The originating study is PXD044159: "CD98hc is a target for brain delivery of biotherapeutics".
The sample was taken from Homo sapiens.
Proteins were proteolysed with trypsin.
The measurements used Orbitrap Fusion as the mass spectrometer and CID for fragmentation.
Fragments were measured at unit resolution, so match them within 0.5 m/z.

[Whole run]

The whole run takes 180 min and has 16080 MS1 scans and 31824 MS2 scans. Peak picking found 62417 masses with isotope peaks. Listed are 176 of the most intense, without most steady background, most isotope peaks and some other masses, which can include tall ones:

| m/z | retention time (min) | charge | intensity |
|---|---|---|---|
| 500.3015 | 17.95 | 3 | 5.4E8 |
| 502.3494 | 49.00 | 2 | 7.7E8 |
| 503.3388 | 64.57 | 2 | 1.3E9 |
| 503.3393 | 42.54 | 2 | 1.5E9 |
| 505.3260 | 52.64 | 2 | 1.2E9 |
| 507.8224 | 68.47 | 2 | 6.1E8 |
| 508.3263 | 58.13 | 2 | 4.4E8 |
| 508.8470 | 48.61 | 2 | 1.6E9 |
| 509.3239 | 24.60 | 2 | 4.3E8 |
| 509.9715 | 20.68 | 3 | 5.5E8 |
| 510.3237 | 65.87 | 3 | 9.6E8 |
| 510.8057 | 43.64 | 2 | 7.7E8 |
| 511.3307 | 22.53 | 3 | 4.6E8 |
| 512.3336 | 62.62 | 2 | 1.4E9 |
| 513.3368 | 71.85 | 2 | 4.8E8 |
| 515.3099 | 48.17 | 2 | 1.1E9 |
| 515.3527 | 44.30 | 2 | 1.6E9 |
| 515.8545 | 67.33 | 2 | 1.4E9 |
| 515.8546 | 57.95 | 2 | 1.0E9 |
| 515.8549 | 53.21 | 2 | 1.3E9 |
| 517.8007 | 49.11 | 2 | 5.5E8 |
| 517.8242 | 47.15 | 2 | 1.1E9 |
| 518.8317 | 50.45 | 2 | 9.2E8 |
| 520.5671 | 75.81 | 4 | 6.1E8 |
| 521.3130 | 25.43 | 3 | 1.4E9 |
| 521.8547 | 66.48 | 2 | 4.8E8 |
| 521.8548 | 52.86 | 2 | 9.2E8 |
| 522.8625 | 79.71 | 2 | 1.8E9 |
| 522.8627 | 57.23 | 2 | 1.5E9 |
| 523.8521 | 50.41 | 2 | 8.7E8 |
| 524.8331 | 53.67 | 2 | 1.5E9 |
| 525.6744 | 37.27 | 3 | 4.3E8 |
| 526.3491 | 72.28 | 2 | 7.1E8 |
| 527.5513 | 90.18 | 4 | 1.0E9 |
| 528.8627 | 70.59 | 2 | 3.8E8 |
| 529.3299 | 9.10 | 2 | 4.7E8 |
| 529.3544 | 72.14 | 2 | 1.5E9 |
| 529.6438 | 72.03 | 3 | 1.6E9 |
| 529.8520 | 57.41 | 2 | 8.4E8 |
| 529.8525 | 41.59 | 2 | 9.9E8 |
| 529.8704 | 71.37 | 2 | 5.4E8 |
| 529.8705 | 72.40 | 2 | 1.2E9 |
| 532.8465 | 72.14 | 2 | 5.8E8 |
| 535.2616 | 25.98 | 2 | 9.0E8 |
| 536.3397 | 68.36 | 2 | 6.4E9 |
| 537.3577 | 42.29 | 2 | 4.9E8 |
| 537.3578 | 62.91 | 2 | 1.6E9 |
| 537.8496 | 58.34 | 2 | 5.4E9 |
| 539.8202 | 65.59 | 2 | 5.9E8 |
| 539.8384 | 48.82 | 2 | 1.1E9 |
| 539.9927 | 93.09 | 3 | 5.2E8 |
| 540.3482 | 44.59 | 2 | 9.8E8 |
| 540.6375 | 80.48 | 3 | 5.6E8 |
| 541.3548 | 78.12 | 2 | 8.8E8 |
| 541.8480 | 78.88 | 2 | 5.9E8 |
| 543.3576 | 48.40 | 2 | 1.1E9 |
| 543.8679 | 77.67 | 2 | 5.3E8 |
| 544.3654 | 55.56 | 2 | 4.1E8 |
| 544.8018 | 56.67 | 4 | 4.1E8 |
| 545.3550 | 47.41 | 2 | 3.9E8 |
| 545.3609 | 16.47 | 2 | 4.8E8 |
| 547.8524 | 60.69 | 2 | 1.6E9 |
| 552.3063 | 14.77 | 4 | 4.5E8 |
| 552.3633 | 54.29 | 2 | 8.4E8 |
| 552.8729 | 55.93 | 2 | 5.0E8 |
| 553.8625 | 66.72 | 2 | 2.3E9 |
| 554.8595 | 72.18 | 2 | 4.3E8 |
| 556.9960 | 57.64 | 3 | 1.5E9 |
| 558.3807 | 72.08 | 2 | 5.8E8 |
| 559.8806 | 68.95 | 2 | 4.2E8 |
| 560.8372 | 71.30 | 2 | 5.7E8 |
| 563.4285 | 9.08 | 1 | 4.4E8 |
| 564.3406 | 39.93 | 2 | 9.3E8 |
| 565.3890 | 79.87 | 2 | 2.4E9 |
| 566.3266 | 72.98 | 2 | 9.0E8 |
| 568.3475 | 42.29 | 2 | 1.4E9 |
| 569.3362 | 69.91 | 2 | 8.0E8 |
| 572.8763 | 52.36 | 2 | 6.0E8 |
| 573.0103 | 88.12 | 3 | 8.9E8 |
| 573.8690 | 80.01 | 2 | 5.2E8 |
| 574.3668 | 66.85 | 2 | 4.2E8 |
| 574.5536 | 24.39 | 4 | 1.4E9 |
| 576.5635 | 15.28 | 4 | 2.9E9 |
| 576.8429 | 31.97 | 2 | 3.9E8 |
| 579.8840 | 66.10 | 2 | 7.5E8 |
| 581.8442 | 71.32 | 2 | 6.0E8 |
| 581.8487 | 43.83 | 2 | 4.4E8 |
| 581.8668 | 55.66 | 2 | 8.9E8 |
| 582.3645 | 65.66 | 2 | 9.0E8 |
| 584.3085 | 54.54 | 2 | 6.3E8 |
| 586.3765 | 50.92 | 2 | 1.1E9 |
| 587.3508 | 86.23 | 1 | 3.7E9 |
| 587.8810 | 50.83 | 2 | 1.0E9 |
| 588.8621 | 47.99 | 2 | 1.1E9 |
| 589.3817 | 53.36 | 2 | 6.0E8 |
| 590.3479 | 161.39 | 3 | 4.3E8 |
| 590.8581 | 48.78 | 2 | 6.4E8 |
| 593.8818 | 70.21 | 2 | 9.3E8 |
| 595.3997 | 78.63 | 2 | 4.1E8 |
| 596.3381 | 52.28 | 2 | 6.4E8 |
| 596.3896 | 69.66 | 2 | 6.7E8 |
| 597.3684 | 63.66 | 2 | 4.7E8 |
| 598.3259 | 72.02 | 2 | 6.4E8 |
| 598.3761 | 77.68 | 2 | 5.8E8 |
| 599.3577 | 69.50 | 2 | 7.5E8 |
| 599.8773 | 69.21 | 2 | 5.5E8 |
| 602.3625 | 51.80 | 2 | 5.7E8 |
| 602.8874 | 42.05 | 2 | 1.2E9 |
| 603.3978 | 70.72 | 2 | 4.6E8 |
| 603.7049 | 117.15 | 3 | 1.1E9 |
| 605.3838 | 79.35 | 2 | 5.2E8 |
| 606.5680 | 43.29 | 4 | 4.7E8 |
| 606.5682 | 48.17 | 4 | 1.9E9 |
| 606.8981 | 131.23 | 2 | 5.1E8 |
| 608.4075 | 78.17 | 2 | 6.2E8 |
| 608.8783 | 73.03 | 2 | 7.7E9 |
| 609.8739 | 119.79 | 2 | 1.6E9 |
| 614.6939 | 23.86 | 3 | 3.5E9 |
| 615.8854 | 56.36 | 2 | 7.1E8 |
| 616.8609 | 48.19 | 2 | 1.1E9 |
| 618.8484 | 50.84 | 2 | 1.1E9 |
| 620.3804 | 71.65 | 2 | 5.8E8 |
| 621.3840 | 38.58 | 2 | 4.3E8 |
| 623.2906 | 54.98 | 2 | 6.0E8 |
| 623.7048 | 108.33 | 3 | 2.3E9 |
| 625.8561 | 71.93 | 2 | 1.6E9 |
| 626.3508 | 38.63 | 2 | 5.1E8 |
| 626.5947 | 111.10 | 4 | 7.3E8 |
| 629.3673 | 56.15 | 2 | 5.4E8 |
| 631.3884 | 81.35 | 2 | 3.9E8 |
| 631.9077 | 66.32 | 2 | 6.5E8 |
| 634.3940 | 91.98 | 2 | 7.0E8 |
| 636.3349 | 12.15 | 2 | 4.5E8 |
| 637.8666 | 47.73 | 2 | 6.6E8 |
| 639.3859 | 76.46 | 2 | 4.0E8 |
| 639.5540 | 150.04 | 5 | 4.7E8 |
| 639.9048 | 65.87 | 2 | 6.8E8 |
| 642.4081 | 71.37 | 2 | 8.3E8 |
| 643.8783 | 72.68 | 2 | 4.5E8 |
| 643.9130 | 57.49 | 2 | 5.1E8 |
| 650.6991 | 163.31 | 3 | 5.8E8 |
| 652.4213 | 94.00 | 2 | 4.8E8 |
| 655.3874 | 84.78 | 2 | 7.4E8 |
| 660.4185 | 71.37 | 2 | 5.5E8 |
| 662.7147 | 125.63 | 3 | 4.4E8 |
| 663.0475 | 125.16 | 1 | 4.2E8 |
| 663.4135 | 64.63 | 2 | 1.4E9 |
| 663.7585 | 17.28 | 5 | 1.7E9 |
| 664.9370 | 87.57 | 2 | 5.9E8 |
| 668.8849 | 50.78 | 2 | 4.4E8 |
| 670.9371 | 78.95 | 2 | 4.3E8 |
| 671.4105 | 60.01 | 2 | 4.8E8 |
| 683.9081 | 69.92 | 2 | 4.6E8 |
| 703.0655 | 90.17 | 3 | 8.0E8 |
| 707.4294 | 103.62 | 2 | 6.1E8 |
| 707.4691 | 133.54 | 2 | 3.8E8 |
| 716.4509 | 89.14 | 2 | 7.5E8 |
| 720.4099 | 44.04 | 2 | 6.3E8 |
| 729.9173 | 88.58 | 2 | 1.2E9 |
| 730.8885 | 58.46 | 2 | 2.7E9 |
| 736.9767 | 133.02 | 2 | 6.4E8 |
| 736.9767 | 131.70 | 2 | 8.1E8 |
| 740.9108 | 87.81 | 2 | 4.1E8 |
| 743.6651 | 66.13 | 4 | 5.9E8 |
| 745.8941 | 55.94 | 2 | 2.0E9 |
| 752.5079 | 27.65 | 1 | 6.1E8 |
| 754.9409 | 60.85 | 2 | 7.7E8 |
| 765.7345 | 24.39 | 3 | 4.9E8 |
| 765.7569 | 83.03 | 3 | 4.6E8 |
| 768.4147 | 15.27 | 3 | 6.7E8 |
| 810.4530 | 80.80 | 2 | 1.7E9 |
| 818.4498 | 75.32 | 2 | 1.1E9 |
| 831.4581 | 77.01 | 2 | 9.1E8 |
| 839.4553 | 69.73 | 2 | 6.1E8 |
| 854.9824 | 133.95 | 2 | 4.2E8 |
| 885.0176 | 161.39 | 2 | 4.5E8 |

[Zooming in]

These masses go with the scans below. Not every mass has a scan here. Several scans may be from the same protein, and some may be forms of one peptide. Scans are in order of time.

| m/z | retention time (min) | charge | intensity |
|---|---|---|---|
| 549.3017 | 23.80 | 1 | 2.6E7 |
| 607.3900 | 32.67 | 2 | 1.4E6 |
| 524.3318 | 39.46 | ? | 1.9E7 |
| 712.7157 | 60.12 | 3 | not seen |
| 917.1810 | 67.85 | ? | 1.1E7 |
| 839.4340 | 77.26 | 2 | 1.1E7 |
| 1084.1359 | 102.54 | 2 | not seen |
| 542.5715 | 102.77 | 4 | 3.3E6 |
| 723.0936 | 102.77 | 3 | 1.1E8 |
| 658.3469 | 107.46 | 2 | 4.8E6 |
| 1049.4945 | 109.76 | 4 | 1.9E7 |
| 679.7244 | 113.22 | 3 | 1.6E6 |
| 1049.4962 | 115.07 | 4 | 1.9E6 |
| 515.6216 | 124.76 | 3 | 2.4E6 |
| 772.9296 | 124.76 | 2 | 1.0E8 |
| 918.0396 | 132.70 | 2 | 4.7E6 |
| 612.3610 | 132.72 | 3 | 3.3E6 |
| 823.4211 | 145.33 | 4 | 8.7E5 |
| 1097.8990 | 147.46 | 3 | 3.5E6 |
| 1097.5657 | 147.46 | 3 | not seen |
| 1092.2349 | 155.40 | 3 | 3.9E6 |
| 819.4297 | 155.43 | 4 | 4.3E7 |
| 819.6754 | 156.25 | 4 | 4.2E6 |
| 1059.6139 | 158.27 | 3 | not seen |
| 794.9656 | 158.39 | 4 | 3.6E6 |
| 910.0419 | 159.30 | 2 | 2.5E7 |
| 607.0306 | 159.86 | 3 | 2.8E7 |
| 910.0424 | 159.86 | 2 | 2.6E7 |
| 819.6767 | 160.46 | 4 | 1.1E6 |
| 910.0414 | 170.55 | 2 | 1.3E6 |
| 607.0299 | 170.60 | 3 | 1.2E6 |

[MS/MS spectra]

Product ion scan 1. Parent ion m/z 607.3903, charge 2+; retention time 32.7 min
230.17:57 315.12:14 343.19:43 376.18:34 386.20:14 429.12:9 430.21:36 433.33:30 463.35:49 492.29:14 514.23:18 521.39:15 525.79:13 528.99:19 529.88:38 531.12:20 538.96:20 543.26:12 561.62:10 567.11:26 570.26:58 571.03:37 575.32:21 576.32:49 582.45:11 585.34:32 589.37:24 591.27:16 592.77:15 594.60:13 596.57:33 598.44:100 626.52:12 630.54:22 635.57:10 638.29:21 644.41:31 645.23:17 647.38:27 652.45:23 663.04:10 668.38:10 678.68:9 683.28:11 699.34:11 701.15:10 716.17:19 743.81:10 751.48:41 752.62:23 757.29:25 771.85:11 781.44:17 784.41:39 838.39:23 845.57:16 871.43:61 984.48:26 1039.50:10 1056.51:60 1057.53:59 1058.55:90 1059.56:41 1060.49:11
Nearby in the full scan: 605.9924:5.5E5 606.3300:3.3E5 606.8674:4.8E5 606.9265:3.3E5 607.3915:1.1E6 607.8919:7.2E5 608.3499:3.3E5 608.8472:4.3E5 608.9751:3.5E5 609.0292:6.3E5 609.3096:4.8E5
Assigned peaks:
y1+: 376.18
y2+: 433.33
y3+: 570.26
y4+: 683.28
y5+: 784.41
y6+: 871.43
b1+: 343.19
b2+: 430.21
b4+: 644.41
b5+: 781.44
b6+: 838.39
a1+: 315.12
precursor-H2O++: 598.44
Candidate peptides:
* (tmt)-LSTIHGK(tmt)	0.55
* (tmt)-LSHAISK(tmt)	0.30
Different peptides fit this precursor.

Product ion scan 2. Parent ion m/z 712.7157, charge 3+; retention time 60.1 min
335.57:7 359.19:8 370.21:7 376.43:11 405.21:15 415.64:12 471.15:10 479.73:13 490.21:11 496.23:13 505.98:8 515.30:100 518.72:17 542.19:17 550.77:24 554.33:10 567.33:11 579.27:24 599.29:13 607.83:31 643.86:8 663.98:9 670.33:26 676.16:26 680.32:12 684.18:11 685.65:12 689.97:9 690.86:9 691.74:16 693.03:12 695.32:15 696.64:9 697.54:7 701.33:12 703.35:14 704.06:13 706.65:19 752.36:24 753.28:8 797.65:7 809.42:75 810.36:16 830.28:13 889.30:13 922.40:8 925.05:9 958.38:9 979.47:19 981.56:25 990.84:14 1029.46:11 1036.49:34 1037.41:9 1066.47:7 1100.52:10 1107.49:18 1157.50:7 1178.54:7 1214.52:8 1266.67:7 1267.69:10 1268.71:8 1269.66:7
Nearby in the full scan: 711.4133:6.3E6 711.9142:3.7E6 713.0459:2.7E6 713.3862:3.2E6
Assigned peaks:
y3+: 359.19
y4+: 496.23
y5+: 567.33
y7+: 695.32
y8+: 752.36
y9+: 809.42
y9++: 405.21
y10+: 922.40
y11+: 979.47
y11++: 490.21
y12+: 1036.49
y12++: 518.72
y13+: 1107.49
y13++: 554.33
y14+: 1178.54
y17++: 797.65
b3+: 471.15
b4+: 542.19
b5+: 670.33
b5++: 335.57
b6+: 830.28
b7+: 958.38
b8+: 1029.46
b8++: 515.30
b9+: 1100.52
b10+: 1157.50
b10++: 579.27
b11+: 1214.52
b11++: 607.83
b13++: 693.03
b18++: 889.30
b19++: 925.05
b20++: 981.56
precursor-H2O+++: 706.65
y8+ isotope: 753.28
y9+ isotope: 810.36
y12+ isotope: 1037.41
Candidate peptides:
* (tmt)-LAGAQC(cam)QAAGGLGGGAAHALR	0.99
Protein: Neurogenic differentiation factor 2 (NEUROD2, Q15784)

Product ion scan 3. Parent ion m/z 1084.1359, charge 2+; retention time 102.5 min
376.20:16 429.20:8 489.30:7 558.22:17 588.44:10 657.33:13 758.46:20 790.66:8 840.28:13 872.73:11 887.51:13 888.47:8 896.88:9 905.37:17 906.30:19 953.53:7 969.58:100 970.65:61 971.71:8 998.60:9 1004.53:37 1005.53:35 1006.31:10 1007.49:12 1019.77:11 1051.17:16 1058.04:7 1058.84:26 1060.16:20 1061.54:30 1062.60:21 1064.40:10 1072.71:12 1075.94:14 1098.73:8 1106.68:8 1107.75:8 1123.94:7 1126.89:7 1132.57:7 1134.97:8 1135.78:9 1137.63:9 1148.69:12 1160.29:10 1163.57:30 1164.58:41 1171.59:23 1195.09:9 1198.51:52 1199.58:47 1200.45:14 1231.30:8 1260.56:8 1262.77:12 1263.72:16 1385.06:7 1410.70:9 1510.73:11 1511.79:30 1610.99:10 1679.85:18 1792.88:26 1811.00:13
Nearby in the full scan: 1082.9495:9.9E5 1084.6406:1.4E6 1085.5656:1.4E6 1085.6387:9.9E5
Assigned peaks:
y1+: 376.20
y2+: 489.30
y3+: 588.44
y7+: 969.58
y8+: 1106.68
y9+: 1163.57
y10+: 1262.77
y12+: 1510.73
b2+: 429.20
b3+: 558.22
b4+: 657.33
b5+: 758.46
b6+: 905.37
b7+: 1004.53
b8+: 1061.54
b9+: 1198.51
y15-NH3+: 1792.88
b6-H2O+: 887.51
y7+ isotope: 970.65
b8+ isotope: 1062.60
b9+ isotope: 1199.58
Candidate peptides:
* (tmt)-QAEVTFVGHPGNLVIK(tmt)	0.99
Protein: Nidogen-1 (NID1, P14543)

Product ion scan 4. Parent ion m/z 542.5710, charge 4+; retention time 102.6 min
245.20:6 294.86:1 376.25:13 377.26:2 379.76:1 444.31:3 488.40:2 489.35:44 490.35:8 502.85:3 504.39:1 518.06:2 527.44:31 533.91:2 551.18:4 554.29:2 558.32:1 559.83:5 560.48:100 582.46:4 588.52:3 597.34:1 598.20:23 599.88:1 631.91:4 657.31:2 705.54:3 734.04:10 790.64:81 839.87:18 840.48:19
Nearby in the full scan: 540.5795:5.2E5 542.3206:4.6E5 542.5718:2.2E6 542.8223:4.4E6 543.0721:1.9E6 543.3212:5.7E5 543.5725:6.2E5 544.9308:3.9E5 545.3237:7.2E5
Same neutral mass as scan 3, at another charge and at about the same time. Shared peaks include scan 3's b3+, y1+, y2+ and y3+.
Assigned peaks:
y1+: 376.25
y2+: 489.35
y2++: 245.20
y3+: 588.52
y9++: 582.46
y10++: 631.91
y11++: 705.54
b3+: 558.32
b12++: 734.04
b13++: 790.64
b14++: 839.87
y1+ isotope: 377.26
y2+ isotope: 490.35
Candidate peptides:
* (tmt)-QAEVTFVGHPGNLVIK(tmt)	0.99
Protein: Nidogen-1 (NID1, P14543)

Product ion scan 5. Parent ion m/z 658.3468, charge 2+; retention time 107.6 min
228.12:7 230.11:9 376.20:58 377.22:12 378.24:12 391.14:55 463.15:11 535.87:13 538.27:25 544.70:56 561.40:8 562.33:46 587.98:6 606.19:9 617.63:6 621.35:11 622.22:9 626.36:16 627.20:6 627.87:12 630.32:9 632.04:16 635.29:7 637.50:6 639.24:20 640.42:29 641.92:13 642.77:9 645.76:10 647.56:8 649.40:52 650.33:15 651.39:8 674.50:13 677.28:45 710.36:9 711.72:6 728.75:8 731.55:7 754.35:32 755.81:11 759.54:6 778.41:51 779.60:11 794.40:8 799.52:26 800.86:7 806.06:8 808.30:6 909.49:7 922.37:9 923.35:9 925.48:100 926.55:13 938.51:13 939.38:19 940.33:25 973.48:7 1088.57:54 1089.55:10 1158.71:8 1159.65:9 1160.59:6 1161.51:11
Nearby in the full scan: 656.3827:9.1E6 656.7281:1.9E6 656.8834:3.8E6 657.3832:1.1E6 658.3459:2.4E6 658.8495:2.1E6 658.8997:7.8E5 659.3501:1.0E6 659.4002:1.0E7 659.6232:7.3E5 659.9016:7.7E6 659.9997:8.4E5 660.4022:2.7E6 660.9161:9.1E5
Assigned peaks:
y1+: 376.20
y2+: 562.33
y3+: 677.28
y4+: 778.41
y5+: 925.48
y5++: 463.15
y6+: 1088.57
y6++: 544.70
b2+: 228.12
b3+: 391.14
b4+: 538.27
b5+: 639.24
b6+: 754.35
b7+: 940.33
b5-H2O+: 621.35
b7-H2O+: 922.37
precursor-H2O++: 649.40
y1+ isotope: 377.22
y4+ isotope: 779.60
y5+ isotope: 926.55
y6+ isotope: 1089.55
Candidate peptides:
* NLYFTDWK(tmt)	0.99
Protein: Nidogen-1 (NID1, P14543)

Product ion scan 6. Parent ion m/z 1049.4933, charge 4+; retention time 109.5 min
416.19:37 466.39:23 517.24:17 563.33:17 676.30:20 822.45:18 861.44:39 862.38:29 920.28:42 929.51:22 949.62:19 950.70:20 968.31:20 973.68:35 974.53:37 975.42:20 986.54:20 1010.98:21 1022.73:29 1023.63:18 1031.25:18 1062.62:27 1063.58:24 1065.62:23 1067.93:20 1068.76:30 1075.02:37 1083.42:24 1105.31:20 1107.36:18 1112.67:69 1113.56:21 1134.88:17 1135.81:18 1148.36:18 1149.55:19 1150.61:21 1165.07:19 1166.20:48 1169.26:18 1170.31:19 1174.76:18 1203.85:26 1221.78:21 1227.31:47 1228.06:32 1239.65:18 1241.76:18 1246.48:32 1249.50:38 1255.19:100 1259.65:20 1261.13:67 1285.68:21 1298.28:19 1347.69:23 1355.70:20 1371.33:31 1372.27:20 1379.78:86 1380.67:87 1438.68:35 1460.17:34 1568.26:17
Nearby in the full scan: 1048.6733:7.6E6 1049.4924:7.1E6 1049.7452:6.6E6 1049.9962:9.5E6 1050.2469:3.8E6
Assigned peaks:
y4+: 416.19
y5+: 517.24
y8+: 861.44
y9+: 974.53
y19++: 1031.25
y20++: 1112.67
y25++: 1379.78
y25+++: 920.28
y26+++: 973.68
b3+: 563.33
b4+: 676.30
b7+: 949.62
b8+: 1062.62
b9+: 1149.55
b15++: 929.51
b16++: 986.54
b17++: 1067.93
b18++: 1148.36
b21++: 1298.28
b31+++: 1227.31
b10-H2O+: 1259.65
y9+ isotope: 975.42
Candidate peptides:
* (tmt)-LYGITTALSQC(cam)PQ(deam)GHNYC(cam)SVNNGGC(cam)THLC(cam)LATPGSR	0.45
* (tmt)-LYGITTALSQ(deam)C(cam)PQGHNYC(cam)SVNNGGC(cam)THLC(cam)LATPGSR	0.35
* (tmt)-LYGITTALSQC(cam)PQGHN(deam)YC(cam)SVNNGGC(cam)THLC(cam)LATPGSR	0.10
The fragments leave the site open.
Protein: Nidogen-1 (NID1, P14543)

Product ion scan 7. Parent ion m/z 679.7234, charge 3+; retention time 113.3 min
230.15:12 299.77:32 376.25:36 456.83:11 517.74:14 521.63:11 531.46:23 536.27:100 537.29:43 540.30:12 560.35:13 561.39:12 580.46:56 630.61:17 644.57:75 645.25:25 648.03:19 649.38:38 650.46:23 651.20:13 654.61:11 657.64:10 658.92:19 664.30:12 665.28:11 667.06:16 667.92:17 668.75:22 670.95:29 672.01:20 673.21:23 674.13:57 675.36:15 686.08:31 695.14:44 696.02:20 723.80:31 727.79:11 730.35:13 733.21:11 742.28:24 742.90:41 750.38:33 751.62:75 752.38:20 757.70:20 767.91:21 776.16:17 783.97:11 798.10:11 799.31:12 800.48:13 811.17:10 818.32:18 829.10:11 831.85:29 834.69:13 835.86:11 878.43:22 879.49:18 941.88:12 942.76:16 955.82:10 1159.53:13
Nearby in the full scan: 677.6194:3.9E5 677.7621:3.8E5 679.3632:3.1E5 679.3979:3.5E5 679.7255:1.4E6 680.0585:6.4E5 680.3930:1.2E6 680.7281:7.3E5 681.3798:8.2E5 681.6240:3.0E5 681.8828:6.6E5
Assigned peaks:
y1+: 376.25
y2+: 536.27
y3+: 649.38
y4+: 750.38
y5+: 878.43
y9++: 664.30
b3++: 299.77
b8++: 580.46
b9++: 644.57
b10++: 695.14
b11++: 751.62
b10-H2O++: 686.08
y2+ isotope: 537.29
Candidate peptides:
* (tmt)-RPDLVSYVQTLC(cam)K(tmt)	0.99
Protein: Neurogenic differentiation factor 2 (NEUROD2, Q15784)

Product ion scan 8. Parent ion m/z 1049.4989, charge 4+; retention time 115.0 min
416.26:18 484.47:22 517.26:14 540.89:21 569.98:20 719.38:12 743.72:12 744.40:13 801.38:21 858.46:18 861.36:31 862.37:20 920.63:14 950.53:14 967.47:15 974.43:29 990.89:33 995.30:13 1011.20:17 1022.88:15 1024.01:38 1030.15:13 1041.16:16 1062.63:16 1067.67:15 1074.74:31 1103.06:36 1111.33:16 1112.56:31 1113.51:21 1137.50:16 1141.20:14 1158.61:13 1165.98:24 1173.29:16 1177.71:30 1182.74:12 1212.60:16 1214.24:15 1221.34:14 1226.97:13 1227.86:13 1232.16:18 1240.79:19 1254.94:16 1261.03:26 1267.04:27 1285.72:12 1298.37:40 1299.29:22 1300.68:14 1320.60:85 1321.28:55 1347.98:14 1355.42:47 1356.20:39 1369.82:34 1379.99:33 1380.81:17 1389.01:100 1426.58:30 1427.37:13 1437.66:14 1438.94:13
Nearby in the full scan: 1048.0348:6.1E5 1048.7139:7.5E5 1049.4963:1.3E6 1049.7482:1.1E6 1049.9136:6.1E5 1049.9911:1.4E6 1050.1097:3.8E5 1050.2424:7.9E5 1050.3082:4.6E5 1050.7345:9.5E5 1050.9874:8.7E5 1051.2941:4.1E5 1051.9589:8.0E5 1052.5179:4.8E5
Assigned peaks:
y4+: 416.26
y5+: 517.26
y8+: 861.36
y9+: 974.43
y11+: 1212.60
y15++: 801.38
y16++: 858.46
y23++: 1267.04
y25++: 1379.99
b8+: 1062.63
b11+: 1437.66
b17++: 1067.67
b20++: 1240.79
b22++: 1355.42
b27+++: 1074.74
b28+++ or y20++: 1112.56
y8+ isotope: 862.37
Candidate peptides:
* (tmt)-LYGITTALSQC(cam)PQGHNYC(cam)SVNN(deam)GGC(cam)THLC(cam)LATPGSR	0.55
* (tmt)-LYGITTALSQC(cam)PQGHNYC(cam)SVNNGGC(cam)THLC(cam)LATPGSR via the M+1 peak	0.20
A deamidated peptide is hard to tell from a heavier isotope of the unmodified one.
Protein: Nidogen-1 (NID1, P14543), if the peptide is right

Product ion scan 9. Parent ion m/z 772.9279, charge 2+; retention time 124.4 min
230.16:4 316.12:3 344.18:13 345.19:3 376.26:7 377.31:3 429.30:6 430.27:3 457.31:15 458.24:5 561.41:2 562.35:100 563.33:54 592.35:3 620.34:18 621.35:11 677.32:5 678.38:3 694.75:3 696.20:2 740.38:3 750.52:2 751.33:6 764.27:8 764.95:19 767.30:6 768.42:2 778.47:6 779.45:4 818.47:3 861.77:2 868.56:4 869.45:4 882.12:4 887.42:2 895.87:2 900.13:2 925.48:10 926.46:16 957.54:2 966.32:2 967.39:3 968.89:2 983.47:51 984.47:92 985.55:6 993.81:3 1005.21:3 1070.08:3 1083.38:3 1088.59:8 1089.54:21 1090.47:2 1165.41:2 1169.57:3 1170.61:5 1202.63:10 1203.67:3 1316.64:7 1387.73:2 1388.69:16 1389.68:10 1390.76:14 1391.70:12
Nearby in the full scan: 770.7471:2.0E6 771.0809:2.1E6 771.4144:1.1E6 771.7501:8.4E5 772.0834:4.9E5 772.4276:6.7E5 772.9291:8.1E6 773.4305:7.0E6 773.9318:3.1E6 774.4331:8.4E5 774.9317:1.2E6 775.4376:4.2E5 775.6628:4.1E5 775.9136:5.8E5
Against scan 5, this peptide measures about 229.16 Da heavier. Shared peaks include scan 5's y1+, y2+, y3+, y4+, y5+ and y6+. Shifted by that mass: scan 5's b2+ to 457.31, b3+ to 620.34, b4+ to 767.30, b5+ to 868.56, b6+ to 983.47.
Assigned peaks:
y1+: 376.26
y2+: 562.35
y3+: 677.32
y4+: 778.47
y5+: 925.48
y6+: 1088.59
b1+: 344.18
b2+: 457.31
b3+: 620.34
b4+: 767.30
b5+: 868.56
b6+: 983.47
b7+: 1169.57
b4-NH3+: 750.52
a1+: 316.12
a2+: 429.30
a3+: 592.35
b2+ isotope: 458.24
b4+ isotope: 768.42
y4+ isotope: 779.45
Candidate peptides:
* (tmt)-NLYFTDWK(tmt)	0.99
Protein: Nidogen-1 (NID1, P14543)

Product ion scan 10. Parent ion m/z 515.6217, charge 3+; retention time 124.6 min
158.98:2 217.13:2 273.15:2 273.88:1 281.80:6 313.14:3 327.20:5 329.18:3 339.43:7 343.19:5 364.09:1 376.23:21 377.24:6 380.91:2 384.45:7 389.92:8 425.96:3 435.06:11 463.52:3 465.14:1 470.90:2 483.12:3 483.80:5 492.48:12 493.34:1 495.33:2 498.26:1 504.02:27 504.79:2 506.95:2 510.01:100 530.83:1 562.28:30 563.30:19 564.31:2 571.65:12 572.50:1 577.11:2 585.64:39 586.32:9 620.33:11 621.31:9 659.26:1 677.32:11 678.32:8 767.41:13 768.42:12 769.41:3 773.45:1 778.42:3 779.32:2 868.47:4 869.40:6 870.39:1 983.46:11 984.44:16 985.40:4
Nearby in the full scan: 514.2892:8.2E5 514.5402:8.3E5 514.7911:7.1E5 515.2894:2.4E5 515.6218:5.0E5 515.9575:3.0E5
Same neutral mass as scan 9, at another charge and at about the same time. Shared peaks include scan 9's b3+, b4+, b5+, b6+, y1+, y2+, y3+ and y4+.
Assigned peaks:
y1+: 376.23
y2+: 562.28
y2++: 281.80
y3+: 677.32
y4+: 778.42
y4++: 389.92
b3+: 620.33
b4+: 767.41
b5+: 868.47
b5++: 435.06
b6+: 983.46
b6++: 492.48
b7++: 585.64
precursor-H2O+++: 510.01
y1+ isotope: 377.24
Candidate peptides:
* (tmt)-NLYFTDWK(tmt)	0.99
Protein: Nidogen-1 (NID1, P14543)

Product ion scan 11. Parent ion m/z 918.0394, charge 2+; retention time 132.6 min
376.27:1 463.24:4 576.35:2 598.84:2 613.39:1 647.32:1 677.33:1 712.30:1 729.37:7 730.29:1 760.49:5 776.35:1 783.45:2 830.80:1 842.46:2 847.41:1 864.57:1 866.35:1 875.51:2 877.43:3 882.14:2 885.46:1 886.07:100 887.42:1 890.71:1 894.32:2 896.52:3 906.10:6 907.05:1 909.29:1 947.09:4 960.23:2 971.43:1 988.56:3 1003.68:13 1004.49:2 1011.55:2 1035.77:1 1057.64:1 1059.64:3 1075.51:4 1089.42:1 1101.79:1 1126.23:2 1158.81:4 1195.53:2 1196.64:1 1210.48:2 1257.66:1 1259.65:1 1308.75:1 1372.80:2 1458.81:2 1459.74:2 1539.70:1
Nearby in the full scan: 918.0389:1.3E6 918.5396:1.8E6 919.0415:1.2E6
Assigned peaks:
y5+: 760.49
y6+: 875.51
y7+: 988.56
y8+: 1059.64
y9+: 1158.81
b8+: 1075.51
b11+: 1372.80
Candidate peptides:
* (tmt)-M(ox)NSVVALDLAISK(tmt)	0.99
Protein: Nidogen-1 (NID1, P14543)

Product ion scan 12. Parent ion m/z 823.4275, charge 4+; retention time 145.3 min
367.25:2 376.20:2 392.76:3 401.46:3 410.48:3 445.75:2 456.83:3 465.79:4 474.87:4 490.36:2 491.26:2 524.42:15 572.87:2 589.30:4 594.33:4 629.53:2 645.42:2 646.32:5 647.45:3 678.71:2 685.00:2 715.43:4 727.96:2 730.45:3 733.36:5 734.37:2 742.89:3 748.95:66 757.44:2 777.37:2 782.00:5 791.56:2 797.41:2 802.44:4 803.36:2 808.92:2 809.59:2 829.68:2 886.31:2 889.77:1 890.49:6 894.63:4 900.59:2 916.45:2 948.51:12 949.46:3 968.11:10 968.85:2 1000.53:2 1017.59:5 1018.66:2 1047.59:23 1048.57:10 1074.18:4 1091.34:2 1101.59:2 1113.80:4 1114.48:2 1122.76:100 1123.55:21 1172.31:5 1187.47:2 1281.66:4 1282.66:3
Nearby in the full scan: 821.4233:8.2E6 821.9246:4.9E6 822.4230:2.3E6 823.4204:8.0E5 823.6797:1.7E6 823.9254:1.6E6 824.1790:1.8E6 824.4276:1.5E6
Assigned peaks:
y16++: 968.11
y17++: 1017.59
y18++: 1074.18
y19++: 1122.76
y19+++: 748.95
b3+: 589.30
b4+: 646.32
b5+: 733.36
b7+: 948.51
b8+: 1047.59
b8++: 524.42
b21++: 1281.66
b5-H2O+: 715.43
b6-H2O+: 802.44
b4+ isotope: 647.45
b5+ isotope: 734.37
b6-H2O+ isotope: 803.36
b7+ isotope: 949.46
b8+ isotope: 1048.57
Candidate peptides:
* (tmt)-IFVGSSQVPIVFENTDLHSYVVM(ox)NHGR	0.90
Protein: Nidogen-1 (NID1, P14543)

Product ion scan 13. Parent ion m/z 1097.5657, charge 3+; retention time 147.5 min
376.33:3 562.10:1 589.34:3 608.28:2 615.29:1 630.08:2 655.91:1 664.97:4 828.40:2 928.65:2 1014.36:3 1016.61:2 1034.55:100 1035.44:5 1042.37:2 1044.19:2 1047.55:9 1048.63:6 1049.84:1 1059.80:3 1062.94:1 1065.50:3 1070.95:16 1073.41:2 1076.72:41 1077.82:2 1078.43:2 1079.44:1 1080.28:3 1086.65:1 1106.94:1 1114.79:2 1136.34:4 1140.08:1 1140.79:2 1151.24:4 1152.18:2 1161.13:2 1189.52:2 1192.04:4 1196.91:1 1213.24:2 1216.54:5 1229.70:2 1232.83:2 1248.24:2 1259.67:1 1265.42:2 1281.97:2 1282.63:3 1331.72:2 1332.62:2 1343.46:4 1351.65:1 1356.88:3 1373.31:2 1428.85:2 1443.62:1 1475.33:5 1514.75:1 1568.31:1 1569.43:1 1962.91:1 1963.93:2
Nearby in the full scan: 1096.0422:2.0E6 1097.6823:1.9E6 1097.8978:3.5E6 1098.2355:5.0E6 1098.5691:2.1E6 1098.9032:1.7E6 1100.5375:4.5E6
The same neutral mass as scan 12, in a different charge state, but 2 min later. Shared peaks include that scan's b3+, b8+ and b21++.
Assigned peaks:
y11++: 664.97
b3+: 589.34
b8+: 1047.55
b11+: 1356.88
b21++: 1281.97
a10+: 1229.70
b8+ isotope: 1048.63
Candidate peptides:
* (tmt)-IFVGSSQVPIVFENTDLHSYVVM(ox)NHGR	0.90
Protein: Nidogen-1 (NID1, P14543)

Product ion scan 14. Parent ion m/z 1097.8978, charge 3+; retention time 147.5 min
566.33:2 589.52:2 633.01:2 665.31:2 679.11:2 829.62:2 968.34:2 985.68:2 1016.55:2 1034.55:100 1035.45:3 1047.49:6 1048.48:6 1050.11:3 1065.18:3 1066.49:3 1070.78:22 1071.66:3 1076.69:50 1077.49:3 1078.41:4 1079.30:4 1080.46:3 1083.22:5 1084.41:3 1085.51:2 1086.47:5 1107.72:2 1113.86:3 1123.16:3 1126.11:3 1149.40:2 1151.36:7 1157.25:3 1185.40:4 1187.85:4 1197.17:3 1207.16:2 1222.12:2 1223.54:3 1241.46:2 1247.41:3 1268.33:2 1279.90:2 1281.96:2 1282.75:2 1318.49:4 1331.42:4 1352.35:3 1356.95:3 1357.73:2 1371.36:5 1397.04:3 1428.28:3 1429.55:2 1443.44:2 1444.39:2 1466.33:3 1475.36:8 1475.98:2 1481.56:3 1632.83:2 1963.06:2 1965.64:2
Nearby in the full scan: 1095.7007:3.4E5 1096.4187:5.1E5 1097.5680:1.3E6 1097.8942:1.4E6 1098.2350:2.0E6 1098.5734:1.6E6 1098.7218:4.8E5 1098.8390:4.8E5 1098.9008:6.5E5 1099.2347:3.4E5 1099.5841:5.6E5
Assigned peaks:
y9+: 1079.30
y11++: 665.31
y19++: 1123.16
y24++: 1352.35
y26++: 1475.36
b8+: 1047.49
b13+: 1632.83
b16+: 1963.06
b22++: 1331.42
y9+ isotope: 1080.46
Candidate peptides:
* (tmt)-IFVGSSQVPIVFENTDLHSYVVM(ox)N(deam)HGR	0.50
* (tmt)-IFVGSSQVPIVFEN(deam)TDLHSYVVM(ox)NHGR	0.10
The fragments leave the site open.
Protein: Nidogen-1 (NID1, P14543), if the peptide is right

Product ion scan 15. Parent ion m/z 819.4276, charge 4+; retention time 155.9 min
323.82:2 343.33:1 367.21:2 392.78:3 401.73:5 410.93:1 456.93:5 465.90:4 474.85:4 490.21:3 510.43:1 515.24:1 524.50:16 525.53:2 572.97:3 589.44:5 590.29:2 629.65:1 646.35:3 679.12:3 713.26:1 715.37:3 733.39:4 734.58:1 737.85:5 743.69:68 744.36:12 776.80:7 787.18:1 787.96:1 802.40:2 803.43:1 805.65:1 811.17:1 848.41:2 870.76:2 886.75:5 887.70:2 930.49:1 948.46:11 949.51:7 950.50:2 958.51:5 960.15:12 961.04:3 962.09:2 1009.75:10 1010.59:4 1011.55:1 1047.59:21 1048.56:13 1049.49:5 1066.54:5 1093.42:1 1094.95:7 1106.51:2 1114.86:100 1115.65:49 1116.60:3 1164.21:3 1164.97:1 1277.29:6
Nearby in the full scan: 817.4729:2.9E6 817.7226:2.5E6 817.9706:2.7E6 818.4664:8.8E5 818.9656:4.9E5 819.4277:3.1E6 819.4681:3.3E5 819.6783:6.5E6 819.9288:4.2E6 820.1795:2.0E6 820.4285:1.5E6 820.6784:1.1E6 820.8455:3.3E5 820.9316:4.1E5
Compared with scan 12, this peptide measures about 16.00 Da lighter. Recurring here: that scan's b3+, b4+, b5+, b7+, b8+ and b8++. Moved by the same mass, divided by the ion's charge: scan 12's y16++ to 960.15, y17++ to 1009.75, y19++ to 1114.86, y19+++ to 743.69.
Assigned peaks:
y16++: 960.15
y17++: 1009.75
y19++: 1114.86
y19+++: 743.69
y20++: 1164.21
b2+: 490.21
b3+: 589.44
b4+: 646.35
b5+: 733.39
b7+: 948.46
b8+: 1047.59
b8++: 524.50
y8-NH3+: 958.51
b5-H2O+: 715.37
b3+ isotope: 590.29
b5+ isotope: 734.58
b7+ isotope: 949.51
b8+ isotope: 1048.56
Candidate peptides:
* (tmt)-IFVGSSQVPIVFENTDLHSYVVMNHGR	0.90
Protein: Nidogen-1 (NID1, P14543)

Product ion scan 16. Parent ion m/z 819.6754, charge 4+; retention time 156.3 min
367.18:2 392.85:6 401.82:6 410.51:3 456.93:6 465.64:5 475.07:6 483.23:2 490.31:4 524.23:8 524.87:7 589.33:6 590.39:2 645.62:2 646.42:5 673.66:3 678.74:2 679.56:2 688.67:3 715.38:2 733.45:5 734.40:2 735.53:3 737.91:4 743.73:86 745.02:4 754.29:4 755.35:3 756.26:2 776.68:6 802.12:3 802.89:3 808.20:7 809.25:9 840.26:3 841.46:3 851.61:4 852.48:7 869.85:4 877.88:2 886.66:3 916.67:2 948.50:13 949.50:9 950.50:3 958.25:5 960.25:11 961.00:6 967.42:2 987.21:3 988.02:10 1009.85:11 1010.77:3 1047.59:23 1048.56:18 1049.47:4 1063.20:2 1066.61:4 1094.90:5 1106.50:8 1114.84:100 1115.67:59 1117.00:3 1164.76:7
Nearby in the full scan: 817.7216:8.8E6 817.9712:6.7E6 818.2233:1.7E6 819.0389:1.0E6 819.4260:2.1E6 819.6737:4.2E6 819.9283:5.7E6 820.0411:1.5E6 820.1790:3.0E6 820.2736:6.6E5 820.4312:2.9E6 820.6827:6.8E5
Assigned peaks:
y4+: 483.23
y16++: 960.25
y18++: 1066.61
y19++: 1114.84
y19+++: 743.73
y20++: 1164.76
b2+: 490.31
b3+: 589.33
b4+: 646.42
b5+: 733.45
b7+: 948.50
b8+: 1047.59
b5-H2O+: 715.38
b3+ isotope: 590.39
b5+ isotope: 734.40
b7+ isotope: 949.50
b8+ isotope: 1048.56
Candidate peptides:
* (tmt)-IFVGSSQVPIVFEN(deam)TDLHSYVVMNHGR	0.35
* (tmt)-IFVGSSQVPIVFENTDLHSYVVMN(deam)HGR	0.20
The fragments leave the site open.
Protein: Nidogen-1 (NID1, P14543), if the peptide is right

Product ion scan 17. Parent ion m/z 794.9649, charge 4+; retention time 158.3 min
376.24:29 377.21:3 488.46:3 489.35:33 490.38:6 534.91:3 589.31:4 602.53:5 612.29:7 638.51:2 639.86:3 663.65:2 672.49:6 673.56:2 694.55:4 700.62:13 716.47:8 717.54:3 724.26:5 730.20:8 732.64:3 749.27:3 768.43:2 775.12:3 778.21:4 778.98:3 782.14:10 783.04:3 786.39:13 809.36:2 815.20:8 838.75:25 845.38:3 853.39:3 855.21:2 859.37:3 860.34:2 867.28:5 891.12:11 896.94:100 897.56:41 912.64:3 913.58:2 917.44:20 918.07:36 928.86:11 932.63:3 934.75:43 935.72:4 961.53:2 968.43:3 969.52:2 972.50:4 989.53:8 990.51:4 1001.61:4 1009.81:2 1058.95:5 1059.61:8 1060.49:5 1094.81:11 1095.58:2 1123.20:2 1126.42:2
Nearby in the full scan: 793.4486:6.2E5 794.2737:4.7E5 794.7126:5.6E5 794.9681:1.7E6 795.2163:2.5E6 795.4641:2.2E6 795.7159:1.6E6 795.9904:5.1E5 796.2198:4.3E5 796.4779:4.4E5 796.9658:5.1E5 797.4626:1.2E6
Assigned peaks:
y1+: 376.24
y2+: 489.35
y3+: 602.53
y4+: 716.47
y6+: 932.63
y7+: 989.53
b10++: 639.86
b13++: 782.14
b14++: 838.75
b16++: 917.44
b19++: 1059.61
b20++: 1094.81
b21++: 1123.20
y7-NH3+: 972.50
y1+ isotope: 377.21
y2+ isotope: 490.38
y4+ isotope: 717.54
y7+ isotope: 990.51
Candidate peptides:
* (tmt)-EVANAVVRPLGQVLGTPSVAGSENLLK(tmt)	0.99
Protein: Ral GTPase-activating protein subunit beta (RALGAPB, Q86X10)

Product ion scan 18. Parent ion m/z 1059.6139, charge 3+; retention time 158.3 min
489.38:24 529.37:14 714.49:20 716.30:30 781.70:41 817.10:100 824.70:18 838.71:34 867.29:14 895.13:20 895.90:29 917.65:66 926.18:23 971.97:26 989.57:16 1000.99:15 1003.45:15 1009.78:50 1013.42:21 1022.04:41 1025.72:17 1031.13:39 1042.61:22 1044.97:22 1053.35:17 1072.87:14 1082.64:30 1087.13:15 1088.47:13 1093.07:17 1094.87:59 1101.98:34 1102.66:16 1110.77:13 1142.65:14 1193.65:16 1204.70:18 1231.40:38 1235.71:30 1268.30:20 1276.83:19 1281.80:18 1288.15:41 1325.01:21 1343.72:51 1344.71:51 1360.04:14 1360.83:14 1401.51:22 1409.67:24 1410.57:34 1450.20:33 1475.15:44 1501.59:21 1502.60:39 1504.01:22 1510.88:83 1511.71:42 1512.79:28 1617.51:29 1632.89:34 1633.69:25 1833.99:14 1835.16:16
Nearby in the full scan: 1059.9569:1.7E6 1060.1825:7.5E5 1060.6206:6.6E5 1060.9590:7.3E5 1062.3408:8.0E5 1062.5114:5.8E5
Same neutral mass as scan 17, at another charge and at about the same time. The peaks in common include that scan's b13++, b14++, b16++, b20++, y2+, y4+ and y7+.
Assigned peaks:
y2+: 489.38
y4+: 716.30
y7+: 989.57
y11+: 1343.72
y24++: 1325.01
y26++: 1409.67
b3+: 529.37
b5+: 714.49
b13++: 781.70
b14++: 838.71
b15++: 867.29
b16+: 1833.99
b16++: 917.65
b18++: 1009.78
b20++: 1094.87
b23++: 1231.40
b24++: 1288.15
b25++: 1344.71
b26++: 1401.51
y8-H2O+: 1042.61
y9-NH3+: 1142.65
b16+ isotope: 1835.16
Candidate peptides:
* (tmt)-EVANAVVRPLGQVLGTPSVAGSENLLK(tmt)	0.99
Protein: Ral GTPase-activating protein subunit beta (RALGAPB, Q86X10)

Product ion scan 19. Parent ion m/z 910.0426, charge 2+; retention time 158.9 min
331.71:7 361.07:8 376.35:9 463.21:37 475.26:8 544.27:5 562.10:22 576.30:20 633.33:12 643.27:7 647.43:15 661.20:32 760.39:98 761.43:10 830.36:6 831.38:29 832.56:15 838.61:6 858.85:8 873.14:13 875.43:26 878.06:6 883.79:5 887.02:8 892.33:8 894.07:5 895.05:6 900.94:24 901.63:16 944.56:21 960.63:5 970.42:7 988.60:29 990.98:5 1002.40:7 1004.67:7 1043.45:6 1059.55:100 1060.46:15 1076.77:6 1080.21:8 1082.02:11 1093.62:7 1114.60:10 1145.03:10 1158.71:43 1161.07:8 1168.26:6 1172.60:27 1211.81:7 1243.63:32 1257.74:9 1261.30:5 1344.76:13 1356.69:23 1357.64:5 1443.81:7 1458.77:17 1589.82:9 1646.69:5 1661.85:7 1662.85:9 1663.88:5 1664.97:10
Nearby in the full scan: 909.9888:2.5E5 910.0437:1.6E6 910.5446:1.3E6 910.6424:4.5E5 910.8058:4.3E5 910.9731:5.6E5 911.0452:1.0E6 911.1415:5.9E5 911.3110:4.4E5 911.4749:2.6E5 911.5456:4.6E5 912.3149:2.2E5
Relative to scan 11, this peptide measures about 15.99 Da lighter. The peaks in common include that scan's y6+, y7+, y8+ and y9+. Shifted by that mass: that scan's b11+ to 1356.69.
Assigned peaks:
y1+: 376.35
y2+: 463.21
y3+: 576.30
y4+: 647.43
y6+: 875.43
y7+: 988.60
y8+: 1059.55
y9+: 1158.71
y10+: 1257.74
y11+: 1344.76
y12+: 1458.77
b1+: 361.07
b2+: 475.26
b3+: 562.10
b4+: 661.20
b6+: 831.38
b7+: 944.56
b9+: 1172.60
b10+: 1243.63
b11+: 1356.69
b12+: 1443.81
y7-H2O+: 970.42
b3-H2O+: 544.27
b4-H2O+: 643.27
a4+: 633.33
y5+ or b5+: 760.39
precursor-H2O++: 900.94
b6+ isotope: 832.56
y8+ isotope: 1060.46
b11+ isotope: 1357.64
Candidate peptides:
* (tmt)-MNSVVALDLAISK(tmt)	0.99
Protein: Nidogen-1 (NID1, P14543)

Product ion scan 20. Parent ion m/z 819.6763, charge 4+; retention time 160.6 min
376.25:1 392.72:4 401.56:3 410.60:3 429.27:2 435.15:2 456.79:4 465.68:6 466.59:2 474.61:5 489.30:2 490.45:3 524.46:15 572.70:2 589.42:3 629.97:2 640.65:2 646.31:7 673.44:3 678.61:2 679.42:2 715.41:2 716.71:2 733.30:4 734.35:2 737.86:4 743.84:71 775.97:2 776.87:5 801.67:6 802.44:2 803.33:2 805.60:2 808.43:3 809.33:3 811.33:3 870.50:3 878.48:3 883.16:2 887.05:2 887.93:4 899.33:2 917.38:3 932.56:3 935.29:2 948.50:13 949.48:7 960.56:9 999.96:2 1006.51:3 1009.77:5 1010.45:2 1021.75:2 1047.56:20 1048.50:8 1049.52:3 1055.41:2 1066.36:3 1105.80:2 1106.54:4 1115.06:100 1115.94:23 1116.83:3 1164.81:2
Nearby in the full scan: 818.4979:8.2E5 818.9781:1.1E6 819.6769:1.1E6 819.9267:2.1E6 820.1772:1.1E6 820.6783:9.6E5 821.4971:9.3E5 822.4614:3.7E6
Assigned peaks:
y15++: 887.05
y16++: 960.56
y19++: 1115.06
y19+++: 743.84
b2+: 490.45
b3+: 589.42
b4+: 646.31
b5+: 733.30
b7+: 948.50
b8+: 1047.56
b8++: 524.46
b5+ isotope: 734.35
b7+ isotope: 949.48
b8+ isotope: 1048.50
Candidate peptides:
* (tmt)-IFVGSSQVPIVFENTDLHSYVVMN(deam)HGR	0.35
* (tmt)-IFVGSSQVPIVFEN(deam)TDLHSYVVMNHGR	0.35
The fragments leave the site open.
Protein: Nidogen-1 (NID1, P14543), if the peptide is right

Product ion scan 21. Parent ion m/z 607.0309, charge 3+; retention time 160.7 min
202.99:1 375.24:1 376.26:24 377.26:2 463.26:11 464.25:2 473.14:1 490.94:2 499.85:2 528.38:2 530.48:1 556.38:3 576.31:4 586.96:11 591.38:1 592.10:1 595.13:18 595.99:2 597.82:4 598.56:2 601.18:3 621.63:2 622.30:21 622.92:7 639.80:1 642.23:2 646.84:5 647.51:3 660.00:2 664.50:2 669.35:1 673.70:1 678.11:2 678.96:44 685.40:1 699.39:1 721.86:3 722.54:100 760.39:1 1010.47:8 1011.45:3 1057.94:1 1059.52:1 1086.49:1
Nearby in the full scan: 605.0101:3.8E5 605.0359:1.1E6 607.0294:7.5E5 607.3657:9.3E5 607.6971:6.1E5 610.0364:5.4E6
The same neutral mass as scan 19, in a different charge state, but 2 min later. Recurring here: that scan's y1+, y2+, y3+ and y4+.
Assigned peaks:
y1+: 376.26
y2+: 463.26
y3+: 576.31
y4+: 647.51
b9++: 586.96
b10++: 622.30
b11++: 678.96
b12++: 722.54
precursor-H2O+++: 601.18
y1+ isotope: 377.26
y2+ isotope: 464.25
Candidate peptides:
* (tmt)-MNSVVALDLAISK(tmt)	0.90
Protein: Nidogen-1 (NID1, P14543)

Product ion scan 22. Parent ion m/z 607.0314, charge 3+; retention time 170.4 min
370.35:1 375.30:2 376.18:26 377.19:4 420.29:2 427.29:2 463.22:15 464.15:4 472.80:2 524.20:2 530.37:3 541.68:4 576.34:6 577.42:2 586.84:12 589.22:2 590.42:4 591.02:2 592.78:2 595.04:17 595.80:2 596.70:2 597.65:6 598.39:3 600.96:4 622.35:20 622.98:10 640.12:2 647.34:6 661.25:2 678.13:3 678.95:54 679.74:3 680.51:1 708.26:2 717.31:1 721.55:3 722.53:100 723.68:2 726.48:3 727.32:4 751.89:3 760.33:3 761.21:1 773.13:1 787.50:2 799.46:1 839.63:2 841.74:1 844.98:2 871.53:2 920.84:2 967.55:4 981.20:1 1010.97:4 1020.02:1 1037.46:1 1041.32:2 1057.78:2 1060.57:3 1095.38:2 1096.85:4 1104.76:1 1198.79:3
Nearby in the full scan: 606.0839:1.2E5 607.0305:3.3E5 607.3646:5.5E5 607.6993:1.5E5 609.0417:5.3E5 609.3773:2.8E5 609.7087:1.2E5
The same precursor as scan 21, but 10 min later. Shared peaks include scan 21's b9++, b10++, b11++, b12++, y1+, y2+, y3+ and y4+.
Assigned peaks:
y1+: 376.18
y2+: 463.22
y3+: 576.34
y4+: 647.34
b4+: 661.25
b9++: 586.84
b10++: 622.35
b11++: 678.95
b12++: 722.53
y1+ isotope: 377.19
y2+ isotope: 464.15
y3+ isotope: 577.42
Candidate peptides:
* (tmt)-MNSVVALDLAISK(tmt)	0.90
Protein: Nidogen-1 (NID1, P14543)

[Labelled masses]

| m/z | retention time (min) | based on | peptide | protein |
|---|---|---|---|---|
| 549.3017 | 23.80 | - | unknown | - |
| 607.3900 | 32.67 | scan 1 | (tmt)-LSTIHGK(tmt) (uncertain) | - |
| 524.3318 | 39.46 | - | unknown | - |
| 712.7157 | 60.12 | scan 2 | (tmt)-LAGAQC(cam)QAAGGLGGGAAHALR | NEUROD2 |
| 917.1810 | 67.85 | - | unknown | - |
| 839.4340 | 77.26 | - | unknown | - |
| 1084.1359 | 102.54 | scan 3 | (tmt)-QAEVTFVGHPGNLVIK(tmt) | NID1 |
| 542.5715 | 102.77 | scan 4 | (tmt)-QAEVTFVGHPGNLVIK(tmt) | NID1 |
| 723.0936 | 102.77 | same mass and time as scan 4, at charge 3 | (tmt)-QAEVTFVGHPGNLVIK(tmt) | NID1 |
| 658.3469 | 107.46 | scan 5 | NLYFTDWK(tmt) | NID1 |
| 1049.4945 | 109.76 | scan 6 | (tmt)-LYGITTALSQC(cam)PQ(deam)GHNYC(cam)SVNNGGC(cam)THLC(cam)LATPGSR (site uncertain) | NID1 |
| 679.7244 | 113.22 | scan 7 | (tmt)-RPDLVSYVQTLC(cam)K(tmt) | NEUROD2 |
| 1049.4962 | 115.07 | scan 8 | (tmt)-LYGITTALSQC(cam)PQGHNYC(cam)SVNN(deam)GGC(cam)THLC(cam)LATPGSR (uncertain) | NID1, if the peptide is right |
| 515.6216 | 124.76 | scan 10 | (tmt)-NLYFTDWK(tmt) | NID1 |
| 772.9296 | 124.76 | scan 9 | (tmt)-NLYFTDWK(tmt) | NID1 |
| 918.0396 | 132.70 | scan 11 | (tmt)-M(ox)NSVVALDLAISK(tmt) | NID1 |
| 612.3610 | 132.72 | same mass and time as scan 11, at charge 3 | (tmt)-M(ox)NSVVALDLAISK(tmt) | NID1 |
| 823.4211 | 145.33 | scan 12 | (tmt)-IFVGSSQVPIVFENTDLHSYVVM(ox)NHGR | NID1 |
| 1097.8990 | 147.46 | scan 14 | (tmt)-IFVGSSQVPIVFENTDLHSYVVM(ox)N(deam)HGR (uncertain) | NID1, if the peptide is right |
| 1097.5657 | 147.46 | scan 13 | (tmt)-IFVGSSQVPIVFENTDLHSYVVM(ox)NHGR | NID1 |
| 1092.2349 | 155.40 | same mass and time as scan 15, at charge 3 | (tmt)-IFVGSSQVPIVFENTDLHSYVVMNHGR | NID1 |
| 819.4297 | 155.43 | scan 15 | (tmt)-IFVGSSQVPIVFENTDLHSYVVMNHGR | NID1 |
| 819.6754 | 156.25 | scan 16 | (tmt)-IFVGSSQVPIVFEN(deam)TDLHSYVVMNHGR (only a guess) | NID1, if the peptide is right |
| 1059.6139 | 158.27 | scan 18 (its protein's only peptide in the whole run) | (tmt)-EVANAVVRPLGQVLGTPSVAGSENLLK(tmt) | RALGAPB (rests on one peptide) |
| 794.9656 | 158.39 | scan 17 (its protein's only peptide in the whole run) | (tmt)-EVANAVVRPLGQVLGTPSVAGSENLLK(tmt) | RALGAPB (rests on one peptide) |
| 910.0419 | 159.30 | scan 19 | (tmt)-MNSVVALDLAISK(tmt) | NID1 |
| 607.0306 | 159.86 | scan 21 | (tmt)-MNSVVALDLAISK(tmt) | NID1 |
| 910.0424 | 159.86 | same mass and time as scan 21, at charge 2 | (tmt)-MNSVVALDLAISK(tmt) | NID1 |
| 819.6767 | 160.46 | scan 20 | (tmt)-IFVGSSQVPIVFENTDLHSYVVMN(deam)HGR (only a guess) | NID1, if the peptide is right |
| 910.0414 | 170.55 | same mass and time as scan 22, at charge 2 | (tmt)-MNSVVALDLAISK(tmt) | NID1 |
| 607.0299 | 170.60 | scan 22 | (tmt)-MNSVVALDLAISK(tmt) | NID1 |

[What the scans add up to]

- Scans 2 and 7: 2 peptides of Neurogenic differentiation factor 2 (NEUROD2, Q15784). These scans cover residues 182-194 and 246-266 of its 382 residues.
- Scans 3, 4, 5, 6, 9, 10, 11, 12, 13, 15, 19, 21 and 22: 5 peptides of Nidogen-1 (NID1, P14543). These scans cover residues 442-468, 519-534, 1162-1182 and 1195-1230 of its 1247 residues. Scans 8, 14, 16 and 20 may belong here too.